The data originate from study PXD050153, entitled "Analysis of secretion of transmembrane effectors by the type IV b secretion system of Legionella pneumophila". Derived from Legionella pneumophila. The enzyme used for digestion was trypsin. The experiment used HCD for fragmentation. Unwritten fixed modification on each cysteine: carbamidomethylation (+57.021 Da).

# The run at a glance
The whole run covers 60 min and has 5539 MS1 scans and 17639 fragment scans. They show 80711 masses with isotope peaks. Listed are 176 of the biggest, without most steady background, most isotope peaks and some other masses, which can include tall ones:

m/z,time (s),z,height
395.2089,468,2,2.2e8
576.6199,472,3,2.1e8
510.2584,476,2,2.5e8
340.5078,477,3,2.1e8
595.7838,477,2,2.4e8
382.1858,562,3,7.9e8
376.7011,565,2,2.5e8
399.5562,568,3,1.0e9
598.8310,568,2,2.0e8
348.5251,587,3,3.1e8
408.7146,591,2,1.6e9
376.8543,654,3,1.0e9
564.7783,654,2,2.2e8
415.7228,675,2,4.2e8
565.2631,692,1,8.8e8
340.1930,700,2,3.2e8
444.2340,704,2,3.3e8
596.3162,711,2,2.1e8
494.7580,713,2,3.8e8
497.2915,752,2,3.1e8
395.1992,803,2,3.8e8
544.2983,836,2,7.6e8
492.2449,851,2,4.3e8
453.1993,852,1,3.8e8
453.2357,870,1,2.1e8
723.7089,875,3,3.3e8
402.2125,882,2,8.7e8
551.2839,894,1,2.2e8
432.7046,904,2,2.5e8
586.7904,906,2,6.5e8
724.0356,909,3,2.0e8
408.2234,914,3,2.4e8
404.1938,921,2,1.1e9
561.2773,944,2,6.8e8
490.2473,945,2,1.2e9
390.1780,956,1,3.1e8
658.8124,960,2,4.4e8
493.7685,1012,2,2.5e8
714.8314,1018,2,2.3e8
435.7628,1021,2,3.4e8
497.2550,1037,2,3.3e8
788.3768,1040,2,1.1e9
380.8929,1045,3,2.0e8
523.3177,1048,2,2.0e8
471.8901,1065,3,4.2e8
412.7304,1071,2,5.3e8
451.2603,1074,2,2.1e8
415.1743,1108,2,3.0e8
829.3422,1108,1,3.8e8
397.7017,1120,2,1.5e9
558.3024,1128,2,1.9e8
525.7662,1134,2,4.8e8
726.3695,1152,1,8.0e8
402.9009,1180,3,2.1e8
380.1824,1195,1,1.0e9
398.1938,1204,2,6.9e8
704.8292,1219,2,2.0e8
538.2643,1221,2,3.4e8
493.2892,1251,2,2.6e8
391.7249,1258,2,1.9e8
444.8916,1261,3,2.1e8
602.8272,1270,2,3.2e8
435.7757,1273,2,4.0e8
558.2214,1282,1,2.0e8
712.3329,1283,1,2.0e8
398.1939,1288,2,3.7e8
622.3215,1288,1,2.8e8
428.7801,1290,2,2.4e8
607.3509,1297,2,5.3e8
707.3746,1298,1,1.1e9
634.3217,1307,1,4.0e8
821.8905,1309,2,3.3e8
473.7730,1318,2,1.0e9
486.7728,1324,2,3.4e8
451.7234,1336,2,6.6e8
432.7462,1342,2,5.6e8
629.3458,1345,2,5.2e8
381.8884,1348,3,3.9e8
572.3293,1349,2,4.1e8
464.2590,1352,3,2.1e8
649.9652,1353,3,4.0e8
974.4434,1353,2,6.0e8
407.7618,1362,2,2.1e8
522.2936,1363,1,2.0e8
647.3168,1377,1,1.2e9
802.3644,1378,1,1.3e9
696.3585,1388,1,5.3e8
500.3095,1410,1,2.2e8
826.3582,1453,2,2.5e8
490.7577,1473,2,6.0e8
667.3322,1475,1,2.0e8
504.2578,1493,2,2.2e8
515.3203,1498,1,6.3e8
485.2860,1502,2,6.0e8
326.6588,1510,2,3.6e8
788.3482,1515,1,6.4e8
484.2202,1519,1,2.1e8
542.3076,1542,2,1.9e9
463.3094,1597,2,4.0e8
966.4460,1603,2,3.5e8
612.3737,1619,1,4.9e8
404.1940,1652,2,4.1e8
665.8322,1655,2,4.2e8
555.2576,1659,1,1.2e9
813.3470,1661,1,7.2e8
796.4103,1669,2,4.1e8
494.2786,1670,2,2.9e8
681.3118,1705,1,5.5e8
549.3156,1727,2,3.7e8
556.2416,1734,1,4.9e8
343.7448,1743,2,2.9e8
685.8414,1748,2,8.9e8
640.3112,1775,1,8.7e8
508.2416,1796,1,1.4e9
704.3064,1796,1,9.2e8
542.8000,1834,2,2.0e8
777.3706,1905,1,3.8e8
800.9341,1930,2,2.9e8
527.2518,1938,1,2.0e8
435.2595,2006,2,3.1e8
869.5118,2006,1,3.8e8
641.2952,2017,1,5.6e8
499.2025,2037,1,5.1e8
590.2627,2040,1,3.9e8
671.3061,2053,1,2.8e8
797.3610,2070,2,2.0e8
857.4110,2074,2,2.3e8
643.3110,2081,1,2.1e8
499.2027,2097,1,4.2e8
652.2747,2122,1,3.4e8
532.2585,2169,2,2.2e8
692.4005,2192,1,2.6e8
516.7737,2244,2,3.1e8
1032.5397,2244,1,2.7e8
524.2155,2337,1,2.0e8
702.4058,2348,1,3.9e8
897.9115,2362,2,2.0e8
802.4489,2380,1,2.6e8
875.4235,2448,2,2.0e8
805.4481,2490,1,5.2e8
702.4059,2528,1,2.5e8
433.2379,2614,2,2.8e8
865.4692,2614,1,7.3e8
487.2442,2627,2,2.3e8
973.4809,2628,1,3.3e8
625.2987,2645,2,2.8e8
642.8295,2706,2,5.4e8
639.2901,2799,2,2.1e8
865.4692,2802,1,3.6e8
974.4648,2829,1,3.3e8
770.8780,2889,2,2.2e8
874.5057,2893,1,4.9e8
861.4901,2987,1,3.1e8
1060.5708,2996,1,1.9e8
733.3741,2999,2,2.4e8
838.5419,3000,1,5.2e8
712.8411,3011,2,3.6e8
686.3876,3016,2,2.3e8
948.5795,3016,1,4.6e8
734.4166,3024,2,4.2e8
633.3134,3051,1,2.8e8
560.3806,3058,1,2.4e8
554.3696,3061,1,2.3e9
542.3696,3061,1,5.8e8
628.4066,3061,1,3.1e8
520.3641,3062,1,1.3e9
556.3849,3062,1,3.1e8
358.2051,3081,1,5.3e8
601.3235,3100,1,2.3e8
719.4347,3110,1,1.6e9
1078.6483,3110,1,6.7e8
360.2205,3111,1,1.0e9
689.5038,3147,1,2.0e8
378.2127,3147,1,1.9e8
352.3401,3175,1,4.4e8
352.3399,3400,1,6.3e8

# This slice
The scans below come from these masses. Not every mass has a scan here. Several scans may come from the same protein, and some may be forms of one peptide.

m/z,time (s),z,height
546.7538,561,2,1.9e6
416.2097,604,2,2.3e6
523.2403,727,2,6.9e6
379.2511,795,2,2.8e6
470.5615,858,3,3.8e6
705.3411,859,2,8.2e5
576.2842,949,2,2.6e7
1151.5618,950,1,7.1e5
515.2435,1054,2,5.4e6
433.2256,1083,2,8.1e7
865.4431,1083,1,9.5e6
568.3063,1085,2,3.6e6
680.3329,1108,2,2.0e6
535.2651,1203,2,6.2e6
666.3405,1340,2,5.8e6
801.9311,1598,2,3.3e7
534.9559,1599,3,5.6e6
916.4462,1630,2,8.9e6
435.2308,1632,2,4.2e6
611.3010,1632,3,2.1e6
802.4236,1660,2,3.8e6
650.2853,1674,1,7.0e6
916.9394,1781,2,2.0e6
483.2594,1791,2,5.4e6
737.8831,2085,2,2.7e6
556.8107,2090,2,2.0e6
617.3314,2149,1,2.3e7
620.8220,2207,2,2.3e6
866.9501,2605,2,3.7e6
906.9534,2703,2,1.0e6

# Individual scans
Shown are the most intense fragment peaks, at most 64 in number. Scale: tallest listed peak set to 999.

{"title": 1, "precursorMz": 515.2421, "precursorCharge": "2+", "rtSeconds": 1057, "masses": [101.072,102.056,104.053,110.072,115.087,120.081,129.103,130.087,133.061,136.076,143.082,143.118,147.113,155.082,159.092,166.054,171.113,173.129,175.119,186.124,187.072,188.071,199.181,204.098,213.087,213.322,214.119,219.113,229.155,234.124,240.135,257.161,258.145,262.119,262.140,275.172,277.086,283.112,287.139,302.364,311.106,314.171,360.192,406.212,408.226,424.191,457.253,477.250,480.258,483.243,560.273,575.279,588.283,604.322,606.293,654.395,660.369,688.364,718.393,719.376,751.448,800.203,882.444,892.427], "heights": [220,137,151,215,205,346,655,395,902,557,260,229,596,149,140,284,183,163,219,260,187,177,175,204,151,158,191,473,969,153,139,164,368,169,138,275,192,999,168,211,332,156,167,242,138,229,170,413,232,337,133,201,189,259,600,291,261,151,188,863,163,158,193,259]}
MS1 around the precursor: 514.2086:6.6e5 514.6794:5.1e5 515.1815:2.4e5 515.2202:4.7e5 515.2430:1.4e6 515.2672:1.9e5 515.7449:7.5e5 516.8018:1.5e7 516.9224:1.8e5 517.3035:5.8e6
Assignments: a(2) at 283.11; y(6) at 719.38; y(1)-H2O at 129.10; y(5) at 606.29; y(1) at 147.11; imm(Y) at 136.08; y(4) at 477.25; y(1)-NH3 at 130.09; y(2)-NH3 at 258.15; precursor-CH4SO++ at 483.24; b(2) at 311.11; y(2) at 275.17; y(3) at 406.21; b(3) at 424.19; imm(Q) at 101.07; y(7) at 882.44; y(5)-H2O at 588.28; y(6)++ at 360.19; y(2)-H2O at 257.16; internal LEA at 314.17; imm(M) at 104.05; imm(E) at 102.06; b(5)-CH4SO at 560.27
Best candidate: M(ox)YLEAMQK
Est. probability: 99%

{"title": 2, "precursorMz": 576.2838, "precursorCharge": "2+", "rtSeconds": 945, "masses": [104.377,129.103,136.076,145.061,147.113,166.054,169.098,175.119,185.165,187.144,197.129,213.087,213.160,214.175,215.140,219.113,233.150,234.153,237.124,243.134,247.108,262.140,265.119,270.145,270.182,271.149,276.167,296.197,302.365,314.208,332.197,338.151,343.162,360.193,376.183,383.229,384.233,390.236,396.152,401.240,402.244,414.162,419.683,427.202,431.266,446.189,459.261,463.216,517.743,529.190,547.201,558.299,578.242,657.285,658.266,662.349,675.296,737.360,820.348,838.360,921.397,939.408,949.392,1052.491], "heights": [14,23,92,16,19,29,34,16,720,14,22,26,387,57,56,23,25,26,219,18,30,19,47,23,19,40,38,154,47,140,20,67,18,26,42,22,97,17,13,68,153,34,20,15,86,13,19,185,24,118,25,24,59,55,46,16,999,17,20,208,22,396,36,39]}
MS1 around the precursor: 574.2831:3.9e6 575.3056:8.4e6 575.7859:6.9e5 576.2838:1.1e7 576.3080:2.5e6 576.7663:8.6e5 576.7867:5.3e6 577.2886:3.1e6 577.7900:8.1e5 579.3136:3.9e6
Assignments: y(6) at 675.30; a(2) at 185.17; y(8) at 939.41; b(2) at 213.16; internal TY-CO at 237.12; y(7) at 838.36; y(4) at 463.22; b(3)-H2O at 296.20; b(3) at 314.21; internal PDSND at 529.19; imm(Y) at 136.08; y(6)++ at 338.15; y(5) at 578.24; internal LT at 215.14; y(6)-H2O at 657.29; internal TY at 265.12; y(6)-NH3 at 658.27; y(3) at 376.18; y(9) at 1052.49; internal PDSN at 414.16; internal TY-H2O at 247.11; internal PD at 213.09; y(9)-H2O++ at 517.74; y(1)-H2O at 129.10; y(8)-H2O at 921.40; internal LT-H2O at 197.13; y(7)++ at 419.68; y(7)-H2O at 820.35; y(2) at 262.14; y(1) at 147.11; b(4)-H2O at 459.26; internal LT-CO at 187.14; y(4)-NH3 at 446.19
Best candidate: VLTYPDSNDK
Est. probability: 99%

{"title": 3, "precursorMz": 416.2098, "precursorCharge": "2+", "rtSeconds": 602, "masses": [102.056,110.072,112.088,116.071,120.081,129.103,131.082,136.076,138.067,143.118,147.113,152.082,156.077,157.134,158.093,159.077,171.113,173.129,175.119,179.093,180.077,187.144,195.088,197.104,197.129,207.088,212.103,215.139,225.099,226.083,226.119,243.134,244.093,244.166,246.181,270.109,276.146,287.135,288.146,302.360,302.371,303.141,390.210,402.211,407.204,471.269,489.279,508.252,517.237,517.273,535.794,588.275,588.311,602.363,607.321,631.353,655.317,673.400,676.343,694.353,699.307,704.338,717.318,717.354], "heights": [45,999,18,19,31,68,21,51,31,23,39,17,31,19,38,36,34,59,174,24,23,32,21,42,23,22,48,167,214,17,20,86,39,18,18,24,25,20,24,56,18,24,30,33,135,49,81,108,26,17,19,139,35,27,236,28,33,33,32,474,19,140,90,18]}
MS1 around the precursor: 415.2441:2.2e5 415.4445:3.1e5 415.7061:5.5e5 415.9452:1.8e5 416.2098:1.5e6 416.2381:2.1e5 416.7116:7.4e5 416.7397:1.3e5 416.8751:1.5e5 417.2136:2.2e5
Assignments: imm(H) at 110.07; y(6) at 694.35; y(5) at 607.32; b(2) at 225.10; y(1) at 175.12; precursor-H2O++ at 407.20; y(4) at 508.25; imm(E) at 102.06; a(2) at 197.10; y(1)-NH3 at 158.09; y(6)-H2O at 676.34; imm(F) at 120.08; b(2)-H2O at 207.09; y(2)-NH3 at 287.14; imm(R-NH3) at 112.09
Best candidate: HSVGFER
Est. probability: 95%

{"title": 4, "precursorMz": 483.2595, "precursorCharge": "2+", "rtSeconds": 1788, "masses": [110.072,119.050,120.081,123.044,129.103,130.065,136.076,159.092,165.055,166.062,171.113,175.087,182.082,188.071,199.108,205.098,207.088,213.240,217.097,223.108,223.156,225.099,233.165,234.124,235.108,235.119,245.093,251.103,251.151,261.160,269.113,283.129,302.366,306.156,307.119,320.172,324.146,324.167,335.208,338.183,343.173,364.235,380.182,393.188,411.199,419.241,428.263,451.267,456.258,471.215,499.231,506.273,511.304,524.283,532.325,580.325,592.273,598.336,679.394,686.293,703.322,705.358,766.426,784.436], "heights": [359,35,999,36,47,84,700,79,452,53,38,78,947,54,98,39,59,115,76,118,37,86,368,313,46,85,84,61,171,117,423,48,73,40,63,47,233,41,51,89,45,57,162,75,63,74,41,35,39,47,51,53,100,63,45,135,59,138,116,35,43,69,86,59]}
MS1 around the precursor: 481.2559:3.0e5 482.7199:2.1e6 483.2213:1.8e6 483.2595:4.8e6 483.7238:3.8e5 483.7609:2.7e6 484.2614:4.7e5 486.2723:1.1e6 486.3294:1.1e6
Assignments: imm(F) at 120.08; y(1) at 182.08; imm(Y) at 136.08; y(2) at 269.11; a(2) at 233.17; imm(H) at 110.07; internal IH at 251.15; b(5) at 598.34; b(5)-H2O at 580.33; b(2) at 261.16; b(6)-H2O at 679.39; b(4) at 511.30; internal IHS at 338.18; internal HS at 225.10; b(7)-H2O at 766.43; y(6) at 705.36; internal HSVS at 411.20; y(2)-H2O at 251.10; b(7) at 784.44; y(5) at 592.27; internal HS-H2O at 207.09; internal LIH at 364.24; internal IHS-H2O at 320.17; internal HSV at 324.17; internal HSV-H2O at 306.16; internal IH-CO at 223.16; internal LIHS at 451.27
Best candidate: FLIHSVSY
Est. probability: 99%

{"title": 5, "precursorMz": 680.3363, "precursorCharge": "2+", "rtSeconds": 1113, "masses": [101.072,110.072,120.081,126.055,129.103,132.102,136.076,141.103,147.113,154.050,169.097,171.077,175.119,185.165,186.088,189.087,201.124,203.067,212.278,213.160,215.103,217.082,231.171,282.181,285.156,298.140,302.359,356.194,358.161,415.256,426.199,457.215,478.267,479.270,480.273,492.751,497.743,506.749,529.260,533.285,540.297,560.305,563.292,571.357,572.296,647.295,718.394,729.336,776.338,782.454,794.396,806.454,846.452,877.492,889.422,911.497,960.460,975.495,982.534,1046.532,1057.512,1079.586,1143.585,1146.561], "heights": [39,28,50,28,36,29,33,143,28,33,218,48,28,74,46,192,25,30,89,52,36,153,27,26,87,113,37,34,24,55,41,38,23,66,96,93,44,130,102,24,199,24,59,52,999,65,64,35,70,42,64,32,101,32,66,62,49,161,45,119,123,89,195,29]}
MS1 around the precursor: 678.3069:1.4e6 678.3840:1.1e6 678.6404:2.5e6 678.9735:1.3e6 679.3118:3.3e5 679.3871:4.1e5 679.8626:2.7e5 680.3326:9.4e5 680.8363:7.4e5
Assignments: y(10)++ at 572.30; internal PA at 169.10; y(10)-CH4SO++ at 540.30; y(10) at 1143.59; a(2) at 189.09; y(8) at 975.50; b(2) at 217.08; internal PA-CO at 141.10; y(9) at 1046.53; internal EPA at 298.14; internal QM(ox)RP at 529.26; y(7) at 846.45; y(10)-CH4SO at 1079.59; y(6) at 718.39; y(8)-CH4SO at 911.50; y(10)-H2O++ at 563.29; y(4) at 415.26; y(2)-H2O at 213.16; y(5) at 571.36; y(9)-CH4SO at 982.53; y(7)-CH4SO at 782.45; internal PAEQ at 426.20; imm(Q) at 101.07; internal PAEQM(ox)R at 729.34; y(1) at 132.10; y(2) at 231.17
Best candidate: SEPAEQM(ox)RPSVL
Est. probability: 99%

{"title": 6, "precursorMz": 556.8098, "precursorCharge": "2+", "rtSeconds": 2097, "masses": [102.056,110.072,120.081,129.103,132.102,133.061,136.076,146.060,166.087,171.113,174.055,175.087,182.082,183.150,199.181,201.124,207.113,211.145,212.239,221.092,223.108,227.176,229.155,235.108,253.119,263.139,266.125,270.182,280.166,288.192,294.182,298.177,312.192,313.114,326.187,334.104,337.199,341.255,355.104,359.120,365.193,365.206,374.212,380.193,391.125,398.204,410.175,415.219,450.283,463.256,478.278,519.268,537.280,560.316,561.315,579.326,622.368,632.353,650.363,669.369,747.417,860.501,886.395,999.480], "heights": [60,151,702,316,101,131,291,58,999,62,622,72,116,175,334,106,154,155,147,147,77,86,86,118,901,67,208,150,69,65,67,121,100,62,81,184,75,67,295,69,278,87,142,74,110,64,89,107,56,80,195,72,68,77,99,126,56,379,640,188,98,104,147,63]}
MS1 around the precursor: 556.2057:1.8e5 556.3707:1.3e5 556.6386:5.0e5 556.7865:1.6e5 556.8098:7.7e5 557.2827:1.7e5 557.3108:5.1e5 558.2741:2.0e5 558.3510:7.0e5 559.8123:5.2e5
Assignments: y(1) at 166.09; y(2) at 253.12; imm(F) at 120.08; b(7) at 650.36; b(7)-H2O at 632.35; b(4) at 365.19; b(3) at 266.13; b(5) at 478.28; internal PI-CO at 183.15; internal PI at 211.15; imm(H) at 110.07; b(8)++ at 374.21; b(6) at 579.33; internal PIS at 298.18; y(2)-H2O at 235.11; internal IS at 201.12; b(9) at 860.50; b(6)-H2O at 561.32; b(8) at 747.42; b(8)-H2O++ at 365.21; y(4) at 463.26; a(4) at 337.20; internal PIS-H2O at 280.17; a(7) at 622.37; a(5) at 450.28
Best candidate: AGHVITAPISF
Est. probability: 99%

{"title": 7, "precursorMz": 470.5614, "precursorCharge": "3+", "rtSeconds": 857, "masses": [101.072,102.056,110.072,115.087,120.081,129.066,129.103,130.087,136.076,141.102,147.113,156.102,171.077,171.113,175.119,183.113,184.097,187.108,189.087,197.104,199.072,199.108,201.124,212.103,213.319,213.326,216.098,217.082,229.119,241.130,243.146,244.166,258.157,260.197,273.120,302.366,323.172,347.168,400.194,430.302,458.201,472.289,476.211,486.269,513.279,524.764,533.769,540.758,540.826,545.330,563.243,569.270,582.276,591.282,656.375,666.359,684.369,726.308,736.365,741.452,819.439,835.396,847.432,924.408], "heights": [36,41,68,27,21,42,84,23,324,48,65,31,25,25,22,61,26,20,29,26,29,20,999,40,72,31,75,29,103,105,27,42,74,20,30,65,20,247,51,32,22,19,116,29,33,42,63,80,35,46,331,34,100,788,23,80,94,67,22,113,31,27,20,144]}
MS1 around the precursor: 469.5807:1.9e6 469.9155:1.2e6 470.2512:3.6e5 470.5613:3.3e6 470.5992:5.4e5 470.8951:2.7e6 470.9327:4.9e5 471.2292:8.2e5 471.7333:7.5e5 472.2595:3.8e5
Assignments: a(2) at 201.12; y(10)++ at 591.28; y(5) at 563.24; imm(Y) at 136.08; y(3) at 347.17; y(8) at 924.41; y(4) at 476.21; b(2) at 229.12; y(10)-H2O++ at 582.28; b(6) at 684.37; y(9)++ at 540.76; b(6)-H2O at 666.36; internal TR at 258.16; y(6) at 726.31; a(7) at 819.44; y(2)-NH3 at 273.12; internal SQ(deam)-H2O at 199.07; internal SQ(deam) at 217.08; b(4) at 486.27; internal SQ(deam)-CO at 189.09; internal PT-CO at 171.11; a(6) at 656.38; y(4)-H2O at 458.20; b(7) at 847.43; internal PT at 199.11
Best candidate: DLTRPTYSQ(deam)GRD
Est. probability: 99%

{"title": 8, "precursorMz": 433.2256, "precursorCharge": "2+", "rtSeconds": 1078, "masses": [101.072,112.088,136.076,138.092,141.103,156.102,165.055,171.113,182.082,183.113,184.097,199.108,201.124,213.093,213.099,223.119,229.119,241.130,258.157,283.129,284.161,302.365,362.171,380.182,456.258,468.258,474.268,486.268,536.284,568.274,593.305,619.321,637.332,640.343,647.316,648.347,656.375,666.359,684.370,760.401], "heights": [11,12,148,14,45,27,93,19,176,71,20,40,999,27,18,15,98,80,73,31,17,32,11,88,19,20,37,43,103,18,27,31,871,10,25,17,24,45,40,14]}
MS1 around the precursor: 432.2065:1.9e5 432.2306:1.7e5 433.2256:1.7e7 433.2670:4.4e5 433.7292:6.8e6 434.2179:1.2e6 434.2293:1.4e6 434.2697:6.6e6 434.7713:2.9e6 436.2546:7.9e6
Relative to scan 7, this peptide measures about 544.23 Da lighter. Recurring here: scan 7's b(2), b(4) and b(6). Moved by the same mass: scan 7's y(6) to 182.08 (y(1) here), y(8) to 380.18 (y(3) here).
Assignments: a(2) at 201.12; y(5) at 637.33; y(1) at 182.08; imm(Y) at 136.08; y(4) at 536.28; b(2) at 229.12; y(3) at 380.18; internal TR at 258.16; b(6)-H2O at 666.36; b(4) at 486.27; b(6) at 684.37; internal PT at 199.11; y(2) at 283.13; y(5)-H2O at 619.32; a(6) at 656.38; b(4)-H2O at 468.26; internal TRPT at 456.26; internal PT-CO at 171.11; imm(R-NH3) at 112.09; y(3)-H2O at 362.17
Best candidate: DLTRPTY
Est. probability: 99%

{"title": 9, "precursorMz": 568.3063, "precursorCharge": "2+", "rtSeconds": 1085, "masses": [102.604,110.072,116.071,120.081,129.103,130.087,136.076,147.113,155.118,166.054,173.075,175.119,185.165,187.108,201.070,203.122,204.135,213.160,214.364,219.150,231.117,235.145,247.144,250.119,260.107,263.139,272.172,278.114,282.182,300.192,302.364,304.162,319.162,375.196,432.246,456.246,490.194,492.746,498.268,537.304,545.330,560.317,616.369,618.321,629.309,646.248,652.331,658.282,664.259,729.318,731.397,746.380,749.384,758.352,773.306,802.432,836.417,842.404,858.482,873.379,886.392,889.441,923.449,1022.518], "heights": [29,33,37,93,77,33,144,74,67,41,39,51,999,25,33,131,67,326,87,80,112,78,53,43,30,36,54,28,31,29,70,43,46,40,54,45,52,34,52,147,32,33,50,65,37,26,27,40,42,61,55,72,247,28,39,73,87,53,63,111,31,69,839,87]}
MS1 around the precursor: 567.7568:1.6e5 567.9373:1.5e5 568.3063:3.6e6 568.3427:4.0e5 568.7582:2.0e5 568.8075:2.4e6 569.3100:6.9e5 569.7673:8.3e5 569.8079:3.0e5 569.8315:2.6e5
Assignments: a(2) at 185.17; y(9) at 923.45; b(2) at 213.16; y(7) at 749.38; y(5) at 537.30; imm(Y) at 136.08; y(8) at 836.42; y(10) at 1022.52; y(1)-H2O at 129.10; y(1) at 147.11; internal PDGGY at 490.19; y(7)++ at 375.20; y(1)-NH3 at 130.09; b(3)-H2O at 282.18; b(3) at 300.19; internal GGY at 278.11; y(6) at 652.33; internal VS at 187.11
Best candidate: IVSSPDGGYIK
Est. probability: 99%

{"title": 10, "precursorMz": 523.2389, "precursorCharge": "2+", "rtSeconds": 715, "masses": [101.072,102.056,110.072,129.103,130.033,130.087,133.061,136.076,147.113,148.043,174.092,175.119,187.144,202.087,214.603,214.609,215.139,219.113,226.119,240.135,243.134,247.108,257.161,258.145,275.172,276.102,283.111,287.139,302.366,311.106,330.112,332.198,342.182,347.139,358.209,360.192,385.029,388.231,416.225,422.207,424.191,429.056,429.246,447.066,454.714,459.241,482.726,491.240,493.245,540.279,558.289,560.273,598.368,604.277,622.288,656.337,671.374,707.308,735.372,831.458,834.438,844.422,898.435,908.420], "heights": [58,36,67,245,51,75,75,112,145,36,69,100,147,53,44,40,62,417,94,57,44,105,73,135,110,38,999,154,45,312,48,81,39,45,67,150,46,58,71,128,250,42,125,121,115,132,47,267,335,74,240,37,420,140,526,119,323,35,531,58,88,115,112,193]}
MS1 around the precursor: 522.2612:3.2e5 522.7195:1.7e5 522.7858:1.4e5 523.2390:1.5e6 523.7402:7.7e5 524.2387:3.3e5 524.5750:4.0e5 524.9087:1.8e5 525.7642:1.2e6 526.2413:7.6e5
Relative to scan 1, this peptide measures about 15.99 Da heavier. Recurring here: scan 1's b(2), b(3), y(1) and y(2). Moved by the same mass: scan 1's y(3) to 422.21, y(4) to 493.25, y(5) to 622.29, y(6) to 735.37, y(7) to 898.44.
Assignments: a(2) at 283.11; y(6) at 735.37; y(5) at 622.29; y(4) at 493.25; y(6)-CH4SO at 671.37; b(2) at 311.11; precursor-CH4SO++ at 491.24; b(3) at 424.19; y(1)-H2O at 129.10; y(5)-CH4SO at 558.29; b(3)-CH4SO at 360.19; y(1) at 147.11; y(5)-H2O at 604.28; y(2)-NH3 at 258.15; y(3) at 422.21; y(4)-CH4SO at 429.25; imm(Y) at 136.08; y(7) at 898.44; y(2) at 275.17; b(2)-CH4SO at 247.11; y(7)-CH4SO at 834.44; y(1)-NH3 at 130.09; y(2)-H2O at 257.16; y(3)-CH4SO at 358.21; internal LE-CO at 215.14; imm(Q) at 101.07; internal AM(ox)Q at 347.14; internal LE at 243.13; internal M(ox)Q at 276.10; b(5)-CH4SO at 560.27; imm(E) at 102.06; b(6)-CH4SO at 707.31
Best candidate: M(ox)YLEAM(ox)QK
Est. probability: 99%

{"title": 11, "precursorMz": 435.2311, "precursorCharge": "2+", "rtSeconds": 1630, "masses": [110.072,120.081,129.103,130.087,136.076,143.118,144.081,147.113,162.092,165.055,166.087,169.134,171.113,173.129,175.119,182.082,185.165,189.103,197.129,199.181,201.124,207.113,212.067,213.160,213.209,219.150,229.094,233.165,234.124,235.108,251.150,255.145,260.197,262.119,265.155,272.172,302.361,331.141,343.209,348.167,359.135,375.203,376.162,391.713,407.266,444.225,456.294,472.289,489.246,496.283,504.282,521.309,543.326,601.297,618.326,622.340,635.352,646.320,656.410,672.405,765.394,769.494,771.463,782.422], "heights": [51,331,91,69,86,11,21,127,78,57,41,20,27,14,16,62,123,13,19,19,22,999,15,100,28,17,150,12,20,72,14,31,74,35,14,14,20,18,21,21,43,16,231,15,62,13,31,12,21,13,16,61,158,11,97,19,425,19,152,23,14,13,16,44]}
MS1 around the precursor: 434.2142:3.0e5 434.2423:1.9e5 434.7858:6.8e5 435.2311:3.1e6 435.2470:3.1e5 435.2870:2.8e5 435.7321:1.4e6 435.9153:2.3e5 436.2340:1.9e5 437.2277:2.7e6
Assignments: a(2) at 207.11; y(5) at 635.35; imm(F) at 120.08; internal FNN at 376.16; internal NN at 229.09; y(1) at 147.11; y(5)-NH3 at 618.33; y(1)-H2O at 129.10; y(2) at 260.20; b(2) at 235.11; y(1)-NH3 at 130.09; y(3) at 407.27; y(4) at 521.31; y(6) at 782.42; internal FN at 262.12; internal NNFL at 489.25; internal FN-CO at 234.12; b(3)-H2O at 331.14; y(4)-NH3 at 504.28; internal NFL at 375.20; y(6)++ at 391.71; y(6)-NH3 at 765.39
Best candidate: SFNNFLK
Est. probability: 99%

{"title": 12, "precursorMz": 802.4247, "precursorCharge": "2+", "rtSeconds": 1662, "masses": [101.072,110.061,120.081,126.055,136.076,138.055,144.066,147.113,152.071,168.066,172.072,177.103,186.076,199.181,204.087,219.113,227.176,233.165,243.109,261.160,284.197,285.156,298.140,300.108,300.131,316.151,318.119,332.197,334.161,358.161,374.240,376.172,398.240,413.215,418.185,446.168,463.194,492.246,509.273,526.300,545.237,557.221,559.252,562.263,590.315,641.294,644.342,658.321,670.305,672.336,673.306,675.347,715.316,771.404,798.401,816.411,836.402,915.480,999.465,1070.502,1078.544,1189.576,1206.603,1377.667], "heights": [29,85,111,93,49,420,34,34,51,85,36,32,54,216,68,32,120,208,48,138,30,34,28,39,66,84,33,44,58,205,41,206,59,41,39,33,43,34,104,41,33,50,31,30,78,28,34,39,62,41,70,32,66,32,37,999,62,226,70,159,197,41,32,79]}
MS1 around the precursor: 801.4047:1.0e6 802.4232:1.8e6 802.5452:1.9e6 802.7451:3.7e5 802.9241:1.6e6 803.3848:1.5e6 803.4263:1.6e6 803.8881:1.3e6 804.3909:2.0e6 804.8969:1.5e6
Assignments: y(7) at 816.41; y(8) at 915.48; a(2) at 199.18; y(9) at 1078.54; b(2) at 227.18; b(5)-NH3 at 509.27; y(12) at 1377.67; y(5) at 590.32; internal GNQ at 300.13; internal PQ(deam)SENL at 670.31; b(4) at 398.24; internal PQ(deam)SEN at 557.22; imm(Y) at 136.08; internal NQ at 243.11; internal GNQY at 463.19; b(5) at 526.30; b(6)-NH3 at 672.34; y(10)-NH3 at 1189.58; internal LGNQ at 413.22; y(3) at 374.24; y(7)-H2O at 798.40; internal GN at 172.07; y(1) at 147.11; internal LGN at 285.16; b(7)-NH3 at 771.40; y(10) at 1206.60; b(3) at 284.20; imm(Q) at 101.07
Best candidate: LLGNQYVPQ(deam)SENLK
Est. probability: 98%

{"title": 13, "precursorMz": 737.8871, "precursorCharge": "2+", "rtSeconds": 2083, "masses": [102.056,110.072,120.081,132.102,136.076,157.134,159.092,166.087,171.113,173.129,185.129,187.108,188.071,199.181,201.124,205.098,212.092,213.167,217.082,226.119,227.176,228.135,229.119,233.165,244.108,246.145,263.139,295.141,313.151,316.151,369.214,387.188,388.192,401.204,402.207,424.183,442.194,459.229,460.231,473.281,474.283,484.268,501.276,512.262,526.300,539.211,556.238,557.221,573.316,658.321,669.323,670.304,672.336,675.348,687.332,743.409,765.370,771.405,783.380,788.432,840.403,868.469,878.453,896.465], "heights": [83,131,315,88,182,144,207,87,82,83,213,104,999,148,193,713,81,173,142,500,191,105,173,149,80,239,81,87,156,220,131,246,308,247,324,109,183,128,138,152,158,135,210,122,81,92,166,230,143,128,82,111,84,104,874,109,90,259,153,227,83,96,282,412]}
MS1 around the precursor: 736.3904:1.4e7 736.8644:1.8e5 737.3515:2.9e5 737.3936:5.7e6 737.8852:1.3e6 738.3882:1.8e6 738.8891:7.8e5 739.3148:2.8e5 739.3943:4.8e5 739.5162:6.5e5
Against scan 12, the neutral mass is about 129.08 Da lighter. Recurring here: scan 12's b(2) and b(5). Shifted by that mass: that scan's y(7) to 687.33 (y(6) here).
Assignments: y(6) at 687.33; b(7)-NH3 at 771.41; y(2) at 246.15; b(7) at 788.43; b(2) at 227.18; internal PQSE at 442.19; imm(Y) at 136.08; y(2)-NH3 at 229.12; internal PQSEN at 556.24; internal PQS at 313.15; a(2) at 199.18; y(6)-NH3 at 670.30; y(2)-H2O at 228.14; y(1) at 132.10; internal PQS-H2O at 295.14; b(6)-NH3 at 672.34; imm(E) at 102.06; y(6)-H2O at 669.32; b(5) at 526.30
Best candidate: LLGNQYVPQSENL
Est. probability: 80%

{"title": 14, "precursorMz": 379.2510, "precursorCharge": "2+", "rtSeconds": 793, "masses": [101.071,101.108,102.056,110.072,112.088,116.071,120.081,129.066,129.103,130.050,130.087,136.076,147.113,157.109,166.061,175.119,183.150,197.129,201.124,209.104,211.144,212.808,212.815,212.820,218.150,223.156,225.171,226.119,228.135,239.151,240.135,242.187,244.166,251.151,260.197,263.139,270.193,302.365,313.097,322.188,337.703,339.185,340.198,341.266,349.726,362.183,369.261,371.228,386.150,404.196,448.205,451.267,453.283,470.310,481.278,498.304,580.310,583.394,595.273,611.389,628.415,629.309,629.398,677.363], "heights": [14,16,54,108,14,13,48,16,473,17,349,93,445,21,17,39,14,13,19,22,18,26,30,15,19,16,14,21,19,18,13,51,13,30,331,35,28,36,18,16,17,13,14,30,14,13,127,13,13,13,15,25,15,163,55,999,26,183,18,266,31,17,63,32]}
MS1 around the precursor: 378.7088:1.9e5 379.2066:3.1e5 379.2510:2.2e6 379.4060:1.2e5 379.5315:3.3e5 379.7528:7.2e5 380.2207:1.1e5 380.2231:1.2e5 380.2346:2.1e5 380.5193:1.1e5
Assignments: no assignments
Best candidate: none found

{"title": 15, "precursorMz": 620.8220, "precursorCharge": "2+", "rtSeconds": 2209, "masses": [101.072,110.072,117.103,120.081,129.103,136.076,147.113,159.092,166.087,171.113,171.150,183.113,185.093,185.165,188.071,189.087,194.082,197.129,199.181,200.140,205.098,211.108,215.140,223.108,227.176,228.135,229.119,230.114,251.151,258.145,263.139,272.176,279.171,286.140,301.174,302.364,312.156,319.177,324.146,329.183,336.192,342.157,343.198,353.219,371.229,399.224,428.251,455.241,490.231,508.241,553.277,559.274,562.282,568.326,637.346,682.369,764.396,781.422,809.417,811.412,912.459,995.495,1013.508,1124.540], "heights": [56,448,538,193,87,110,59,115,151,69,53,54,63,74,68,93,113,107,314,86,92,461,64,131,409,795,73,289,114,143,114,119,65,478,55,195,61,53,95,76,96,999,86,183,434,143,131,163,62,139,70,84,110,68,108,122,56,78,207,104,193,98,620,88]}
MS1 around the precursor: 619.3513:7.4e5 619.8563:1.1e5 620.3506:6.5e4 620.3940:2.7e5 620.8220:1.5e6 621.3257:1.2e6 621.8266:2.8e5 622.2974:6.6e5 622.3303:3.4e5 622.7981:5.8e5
Assignments: y(2) at 342.16; b(2) at 228.14; y(8) at 1013.51; b(2)-NH3 at 211.11; imm(H) at 110.07; internal LL at 227.18; internal LL-CO at 199.18; internal QT at 230.11; y(7) at 912.46; y(3) at 455.24; y(5) at 682.37; imm(W) at 159.09; internal LH at 251.15; y(9)-H2O++ at 562.28; y(6) at 811.41; y(8)-H2O at 995.50; y(2)-H2O at 324.15; y(1) at 205.10; y(9)-NH3 at 1124.54; a(2) at 200.14; b(5) at 559.27; b(3) at 329.18; y(4) at 568.33; b(3)-NH3 at 312.16; imm(Q) at 101.07
Best candidate: VQTTENLLHW
Est. probability: 99%

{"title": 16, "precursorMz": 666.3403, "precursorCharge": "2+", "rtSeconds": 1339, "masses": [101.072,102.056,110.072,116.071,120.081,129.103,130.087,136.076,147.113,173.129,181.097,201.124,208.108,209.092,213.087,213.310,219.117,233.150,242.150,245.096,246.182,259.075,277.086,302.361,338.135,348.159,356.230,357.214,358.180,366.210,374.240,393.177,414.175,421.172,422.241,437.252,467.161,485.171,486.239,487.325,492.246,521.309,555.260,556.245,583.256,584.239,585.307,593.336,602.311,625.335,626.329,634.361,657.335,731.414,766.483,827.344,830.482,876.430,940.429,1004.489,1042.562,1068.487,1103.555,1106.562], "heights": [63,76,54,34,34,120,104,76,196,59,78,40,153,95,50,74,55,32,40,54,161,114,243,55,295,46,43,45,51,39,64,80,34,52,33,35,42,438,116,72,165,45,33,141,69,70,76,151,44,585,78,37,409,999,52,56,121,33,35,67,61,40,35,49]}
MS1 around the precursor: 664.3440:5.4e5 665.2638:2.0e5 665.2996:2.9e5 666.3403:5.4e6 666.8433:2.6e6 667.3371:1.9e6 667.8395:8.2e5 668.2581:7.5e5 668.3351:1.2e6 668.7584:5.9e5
Assignments: y(6) at 731.41; b(4)-NH3 at 485.17; precursor-H2O++ at 657.34; b(3)-NH3 at 338.14; internal EM(ox) at 277.09; y(1) at 147.11; y(2) at 246.18; b(2)-H2O at 208.11; y(7) at 830.48; y(1)-H2O at 129.10; internal PM(ox)LQ at 486.24; internal EM(ox)-H2O at 259.08; y(1)-NH3 at 130.09; b(2)-NH3 at 209.09; imm(E) at 102.06; internal PM(ox)LQV at 585.31; y(4) at 487.33; b(5)-NH3 at 584.24; b(5)-H2O at 583.26; y(3) at 374.24; a(1) at 101.07; y(9)-CH4SO at 1042.56; b(7)-H2O at 827.34; internal PM(ox) at 245.10; y(7)-CH4SO at 766.48; internal PM(ox)L at 358.18; y(9) at 1106.56; y(3)-NH3 at 357.21; y(10)++ at 602.31; y(3)-H2O at 356.23; b(9)-H2O at 1068.49; internal LQ at 242.15; y(6)++ at 366.21; y(5) at 634.36; b(8)-H2O at 940.43
Best candidate: QPEM(ox)VPM(ox)LQVK
Est. probability: 99%

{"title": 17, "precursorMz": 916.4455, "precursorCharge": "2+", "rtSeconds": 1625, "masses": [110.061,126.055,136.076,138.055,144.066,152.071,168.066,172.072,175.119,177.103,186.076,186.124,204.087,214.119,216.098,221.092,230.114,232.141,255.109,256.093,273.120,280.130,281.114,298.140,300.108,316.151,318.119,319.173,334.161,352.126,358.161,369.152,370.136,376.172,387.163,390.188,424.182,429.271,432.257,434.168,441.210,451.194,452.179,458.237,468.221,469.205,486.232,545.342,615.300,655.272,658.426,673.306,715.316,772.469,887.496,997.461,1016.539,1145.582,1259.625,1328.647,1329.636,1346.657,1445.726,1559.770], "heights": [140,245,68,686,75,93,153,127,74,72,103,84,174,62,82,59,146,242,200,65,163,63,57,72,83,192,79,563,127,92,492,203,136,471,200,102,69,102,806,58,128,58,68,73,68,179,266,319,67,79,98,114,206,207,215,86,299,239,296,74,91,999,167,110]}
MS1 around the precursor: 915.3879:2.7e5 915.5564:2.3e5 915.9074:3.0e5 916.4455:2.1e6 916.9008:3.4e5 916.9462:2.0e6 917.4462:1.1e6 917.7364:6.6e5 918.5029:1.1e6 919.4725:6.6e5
Assignments: y(12) at 1346.66; y(4) at 432.26; y(3) at 319.17; y(5) at 545.34; y(9) at 1016.54; y(11) at 1259.63; b(5) at 486.23; y(2) at 232.14; y(10) at 1145.58; y(8) at 887.50; y(7) at 772.47; b(4)-H2O at 369.15; b(3)-H2O at 255.11; b(4) at 387.16; b(5)-NH3 at 469.21; y(13) at 1445.73; b(3) at 273.12; b(4)-NH3 at 370.14; b(2) at 172.07; y(14) at 1559.77; y(6) at 658.43; y(12)-NH3 at 1329.64; internal NV-CO at 186.12; internal TN at 216.10; y(1) at 175.12; y(12)-H2O at 1328.65; a(5) at 458.24; b(5)-H2O at 468.22; b(3)-NH3 at 256.09; internal NV at 214.12
Best candidate: NGTNVSNEEDNLILSGR
Est. probability: 99%

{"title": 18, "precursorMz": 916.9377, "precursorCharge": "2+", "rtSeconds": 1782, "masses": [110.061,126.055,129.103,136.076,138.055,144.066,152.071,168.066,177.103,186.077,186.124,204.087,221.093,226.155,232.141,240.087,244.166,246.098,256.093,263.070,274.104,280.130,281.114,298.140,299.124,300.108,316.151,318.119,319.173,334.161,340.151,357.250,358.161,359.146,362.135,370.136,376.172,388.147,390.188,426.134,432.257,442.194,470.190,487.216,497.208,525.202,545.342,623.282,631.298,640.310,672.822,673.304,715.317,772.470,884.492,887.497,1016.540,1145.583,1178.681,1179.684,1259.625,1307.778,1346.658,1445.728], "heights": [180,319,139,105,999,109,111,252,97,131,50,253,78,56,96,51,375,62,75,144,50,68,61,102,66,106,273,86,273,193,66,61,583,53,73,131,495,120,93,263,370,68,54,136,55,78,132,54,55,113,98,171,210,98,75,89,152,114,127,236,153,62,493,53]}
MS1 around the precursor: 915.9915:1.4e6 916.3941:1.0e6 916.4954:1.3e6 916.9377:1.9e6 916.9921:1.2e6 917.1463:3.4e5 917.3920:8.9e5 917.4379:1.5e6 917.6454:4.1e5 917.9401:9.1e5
Compared with scan 17, the neutral mass is about 0.98 Da heavier. Recurring here: that scan's y(5), y(7), y(8), y(9), y(10), y(11), y(12) and y(13). Shifted by that mass: that scan's b(3) to 274.10, b(4) to 388.15, b(5) to 487.22.
Assignments: y(12) at 1346.66; y(4) at 432.26; y(3) at 319.17; y(11) at 1259.63; y(9) at 1016.54; b(5) at 487.22; y(5) at 545.34; b(4)-H2O at 370.14; b(4) at 388.15; y(10) at 1145.58; y(7) at 772.47; y(2) at 232.14; y(8) at 887.50; b(3)-H2O at 256.09; b(5)-NH3 at 470.19; y(13) at 1445.73; b(3) at 274.10
Best candidate: N(deam)GTNVSNEEDNLILSGR
Est. probability: 95%

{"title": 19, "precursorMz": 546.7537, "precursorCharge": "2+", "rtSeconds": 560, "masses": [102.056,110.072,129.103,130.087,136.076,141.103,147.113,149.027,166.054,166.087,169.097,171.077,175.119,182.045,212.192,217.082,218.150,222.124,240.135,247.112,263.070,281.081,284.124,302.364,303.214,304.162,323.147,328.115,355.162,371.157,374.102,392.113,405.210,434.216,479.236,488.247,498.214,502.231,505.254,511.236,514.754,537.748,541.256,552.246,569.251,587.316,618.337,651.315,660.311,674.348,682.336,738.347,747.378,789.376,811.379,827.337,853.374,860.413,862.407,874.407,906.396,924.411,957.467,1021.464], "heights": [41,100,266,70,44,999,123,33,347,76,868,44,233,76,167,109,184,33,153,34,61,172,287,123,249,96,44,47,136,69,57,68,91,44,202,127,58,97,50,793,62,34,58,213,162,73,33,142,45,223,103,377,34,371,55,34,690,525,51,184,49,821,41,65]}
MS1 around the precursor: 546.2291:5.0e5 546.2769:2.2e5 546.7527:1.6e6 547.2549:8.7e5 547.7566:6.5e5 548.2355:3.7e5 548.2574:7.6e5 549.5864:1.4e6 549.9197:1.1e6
Assignments: a(2) at 141.10; b(2) at 169.10; y(8) at 924.41; y(9)++ at 511.24; y(7) at 853.37; y(8)-CH4SO at 860.41; y(6) at 738.35; y(7)-CH4SO at 789.38; internal PAD at 284.12; y(1) at 175.12; y(6)-CH4SO at 674.35; y(4) at 552.25; y(9)-CH4SO++ at 479.24; b(3) at 240.14; y(5) at 651.32; b(4) at 355.16; y(4)-CH4SO at 488.25; y(9)-H2O++ at 502.23; y(2) at 304.16; y(3) at 405.21; y(5)-CH4SO at 587.32; internal PADS at 371.16; y(9) at 1021.46; precursor-CH4SO++ at 514.75; y(8)-H2O at 906.40; imm(E) at 102.06; y(9)-CH4SO at 957.47; precursor-H2O++ at 537.75; internal VM(ox) at 247.11; b(3)-H2O at 222.12
Best candidate: APADSVM(ox)TER
Est. probability: 99%

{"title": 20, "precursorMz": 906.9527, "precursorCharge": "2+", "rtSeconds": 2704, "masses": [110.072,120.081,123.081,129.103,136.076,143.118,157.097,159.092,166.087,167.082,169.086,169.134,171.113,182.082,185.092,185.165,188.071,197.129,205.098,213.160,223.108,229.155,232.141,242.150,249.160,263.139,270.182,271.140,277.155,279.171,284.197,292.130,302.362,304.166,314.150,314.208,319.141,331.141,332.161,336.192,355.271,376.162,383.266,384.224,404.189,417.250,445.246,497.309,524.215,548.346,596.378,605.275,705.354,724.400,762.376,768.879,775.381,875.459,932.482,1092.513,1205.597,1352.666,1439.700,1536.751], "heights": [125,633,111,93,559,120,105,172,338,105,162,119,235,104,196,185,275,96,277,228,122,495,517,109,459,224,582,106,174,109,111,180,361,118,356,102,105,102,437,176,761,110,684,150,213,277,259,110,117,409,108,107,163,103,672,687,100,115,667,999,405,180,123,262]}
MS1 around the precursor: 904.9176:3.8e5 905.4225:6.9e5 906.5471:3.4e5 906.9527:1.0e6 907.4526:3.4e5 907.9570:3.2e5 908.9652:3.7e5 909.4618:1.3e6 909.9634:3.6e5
Assignments: y(11) at 1092.51; y(15)++ at 768.88; y(8) at 762.38; y(10) at 932.48; imm(F) at 120.08; imm(Y) at 136.08; y(2) at 232.14; a(2) at 249.16; internal PSF at 332.16; y(12) at 1205.60; internal PSF-H2O at 314.15; y(15) at 1536.75; internal PSFI at 445.25; internal GL at 171.11; y(4) at 404.19; internal PS at 185.09; y(13) at 1352.67; b(2) at 277.16; y(7) at 705.35; y(14) at 1439.70; internal GL-CO at 143.12; y(9) at 875.46; internal PSFIC at 605.28; internal PS-CO at 157.10; internal PS-H2O at 167.08
Best candidate: LYPSFICGLGSTIGDGR
Est. probability: 99%

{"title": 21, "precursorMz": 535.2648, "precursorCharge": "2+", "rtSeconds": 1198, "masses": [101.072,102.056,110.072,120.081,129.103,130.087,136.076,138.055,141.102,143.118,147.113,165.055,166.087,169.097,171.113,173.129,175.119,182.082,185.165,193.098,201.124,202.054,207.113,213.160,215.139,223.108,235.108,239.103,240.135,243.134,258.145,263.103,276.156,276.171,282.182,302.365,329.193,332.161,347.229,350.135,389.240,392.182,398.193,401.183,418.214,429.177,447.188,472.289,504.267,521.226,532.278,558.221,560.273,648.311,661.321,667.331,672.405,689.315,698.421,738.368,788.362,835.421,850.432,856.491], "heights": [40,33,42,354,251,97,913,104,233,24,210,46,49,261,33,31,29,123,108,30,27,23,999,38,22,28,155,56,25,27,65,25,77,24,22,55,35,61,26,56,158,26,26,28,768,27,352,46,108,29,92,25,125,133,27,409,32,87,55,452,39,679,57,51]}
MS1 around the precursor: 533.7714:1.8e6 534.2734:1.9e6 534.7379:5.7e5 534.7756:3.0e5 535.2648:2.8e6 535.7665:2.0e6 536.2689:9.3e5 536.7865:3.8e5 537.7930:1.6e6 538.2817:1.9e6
Assignments: a(2) at 207.11; imm(Y) at 136.08; y(7)++ at 418.21; y(7) at 835.42; y(6) at 738.37; y(5) at 667.33; internal PAYD at 447.19; internal PA at 169.10; y(1)-H2O at 129.10; internal PA-CO at 141.10; y(1) at 147.11; y(3) at 389.24; b(2) at 235.11; internal PAYDI at 560.27; y(4) at 504.27; y(1)-NH3 at 130.09; internal PAYDIE at 689.32; y(2) at 276.16; y(2)-H2O at 258.15; b(3) at 332.16; internal AYD at 350.14; imm(E) at 102.06; internal YDIE at 521.23; internal IE at 243.13; internal YDI at 392.18; internal IE-CO at 215.14
Best candidate: AYPAYDIEK
Est. probability: 99%

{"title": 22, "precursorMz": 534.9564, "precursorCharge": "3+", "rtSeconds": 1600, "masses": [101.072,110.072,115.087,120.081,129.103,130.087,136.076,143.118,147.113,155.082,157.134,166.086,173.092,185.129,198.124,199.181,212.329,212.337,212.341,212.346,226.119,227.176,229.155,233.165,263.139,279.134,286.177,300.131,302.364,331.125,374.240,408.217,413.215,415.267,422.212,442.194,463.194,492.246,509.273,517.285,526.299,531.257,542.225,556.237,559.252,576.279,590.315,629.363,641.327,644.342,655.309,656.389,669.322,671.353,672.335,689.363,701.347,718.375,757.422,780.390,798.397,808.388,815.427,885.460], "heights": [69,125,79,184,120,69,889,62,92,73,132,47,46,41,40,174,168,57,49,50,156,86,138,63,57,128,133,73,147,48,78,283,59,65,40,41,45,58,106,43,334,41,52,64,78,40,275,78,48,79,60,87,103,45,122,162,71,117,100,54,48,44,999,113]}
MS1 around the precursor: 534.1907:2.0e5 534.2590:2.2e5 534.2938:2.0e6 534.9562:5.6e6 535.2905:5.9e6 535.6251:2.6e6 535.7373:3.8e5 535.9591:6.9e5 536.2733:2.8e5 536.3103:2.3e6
Compared with scan 12, this peptide measures about 0.99 Da lighter. Recurring here: that scan's b(2), b(5), y(1), y(3) and y(5). Shifted by that mass: that scan's y(7) to 815.43.
Assignments: y(7) at 815.43; imm(Y) at 136.08; b(5) at 526.30; y(7)++ at 408.22; y(5) at 590.32; a(2) at 199.18; b(6) at 689.36; internal PQ at 226.12; b(6)-NH3 at 672.34; y(1)-H2O at 129.10; y(6) at 718.38; b(5)-NH3 at 509.27; internal PQSENL at 669.32; y(1) at 147.11; b(2) at 227.18; y(3) at 374.24; internal GNQ at 300.13; y(6)-NH3 at 701.35; y(1)-NH3 at 130.09; imm(Q) at 101.07; internal PQSEN at 556.24; internal LGNQ at 413.22; internal YV at 263.14; y(7)-NH3 at 798.40; internal SEN at 331.13; b(6)-H2O at 671.35; internal GNQY at 463.19; internal PQSE at 442.19; internal PQ-CO at 198.12
Best candidate: LLGNQYVPQSENLK
Est. probability: 99%

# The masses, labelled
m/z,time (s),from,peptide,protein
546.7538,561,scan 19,APADSVM(ox)TER,HlyD family efflux transporter periplasmic adaptor subunit (A0AAN5Q3K6)
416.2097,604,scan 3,HSVGFER,Hsp20 family protein (A0AAN5PHZ3)
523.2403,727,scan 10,M(ox)YLEAM(ox)QK,hflK
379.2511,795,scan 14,unknown,-
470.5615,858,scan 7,DLTRPTYSQ(deam)GRD,hflK
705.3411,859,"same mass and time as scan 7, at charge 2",DLTRPTYSQ(deam)GRD,hflK
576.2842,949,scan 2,VLTYPDSNDK,Inner membrane protein AmpE (A0AAN5PEY7)
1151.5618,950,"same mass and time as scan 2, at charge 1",VLTYPDSNDK,Inner membrane protein AmpE (A0AAN5PEY7)
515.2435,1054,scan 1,M(ox)YLEAMQK,hflK
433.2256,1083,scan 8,DLTRPTY,hflK
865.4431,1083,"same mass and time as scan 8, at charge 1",DLTRPTY,hflK
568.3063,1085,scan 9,IVSSPDGGYIK,HlyD family efflux transporter periplasmic adaptor subunit (A0AAN5Q3K6)
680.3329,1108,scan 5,SEPAEQM(ox)RPSVL,Uncharacterized protein (A0AAN5PIK6)
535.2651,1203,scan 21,AYPAYDIEK,Hsp20 family protein (A0AAN5PHZ3)
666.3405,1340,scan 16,QPEM(ox)VPM(ox)LQVK,ATP synthase subunit c (A0A0C9MZB7)
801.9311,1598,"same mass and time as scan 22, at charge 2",LLGNQYVPQSENLK,hflK
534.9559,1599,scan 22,LLGNQYVPQSENLK,hflK
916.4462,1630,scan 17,NGTNVSNEEDNLILSGR,hflK
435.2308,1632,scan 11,SFNNFLK,Uncharacterized protein (A0AAN5PIK6)
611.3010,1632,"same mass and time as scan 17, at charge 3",NGTNVSNEEDNLILSGR,hflK
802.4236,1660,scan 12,LLGNQYVPQ(deam)SENLK,hflK
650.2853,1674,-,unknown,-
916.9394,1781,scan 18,N(deam)GTNVSNEEDNLILSGR,hflK
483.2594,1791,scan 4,FLIHSVSY,Inner membrane protein AmpE (A0AAN5PEY7)
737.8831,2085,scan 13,LLGNQYVPQSENL (uncertain),"hflK, if the peptide is right"
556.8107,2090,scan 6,AGHVITAPISF,Uncharacterized protein (A0AAN5PIK6)
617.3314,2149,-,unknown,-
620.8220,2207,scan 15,VQTTENLLHW,TIGR01777 family protein (A0AAN5PHJ7)
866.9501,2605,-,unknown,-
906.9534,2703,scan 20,LYPSFICGLGSTIGDGR,TIGR01777 family protein (A0AAN5PHJ7)

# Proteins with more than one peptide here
- Scans 1, 7, 8, 10, 12, 17, 18 and 22: 5 peptides of Protein HflK (hflK, Q5ZY88). These scans cover residues 303-310, 335-348 and 352-380 of its 380 residues. Scan 13 may belong here too.
- Scans 2 and 4: 2 peptides of Inner membrane protein AmpE (JBJ86_03340, A0AAN5PEY7). These scans cover residues 24-31 and 203-212 of its 259 residues.
- Scans 3 and 21: 2 peptides of Hsp20 family protein (JBJ86_10465, A0AAN5PHZ3). These scans cover residues 23-29 and 46-54 of its 175 residues.
- Scans 5, 6 and 11: 3 peptides of Uncharacterized protein (JBJ86_06310, A0AAN5PIK6). These scans cover residues 2-8, 54-64 and 138-149 of its 149 residues.
- Scans 9 and 19: 2 peptides of HlyD family efflux transporter periplasmic adaptor subunit (JBK99_12960, A0AAN5Q3K6). These scans cover residues 38-48 and 75-84 of its 190 residues.
- Scans 15 and 20: 2 peptides of TIGR01777 family protein (JBJ86_10590, A0AAN5PHJ7). These scans cover residues 89-98 and 183-199 of its 307 residues.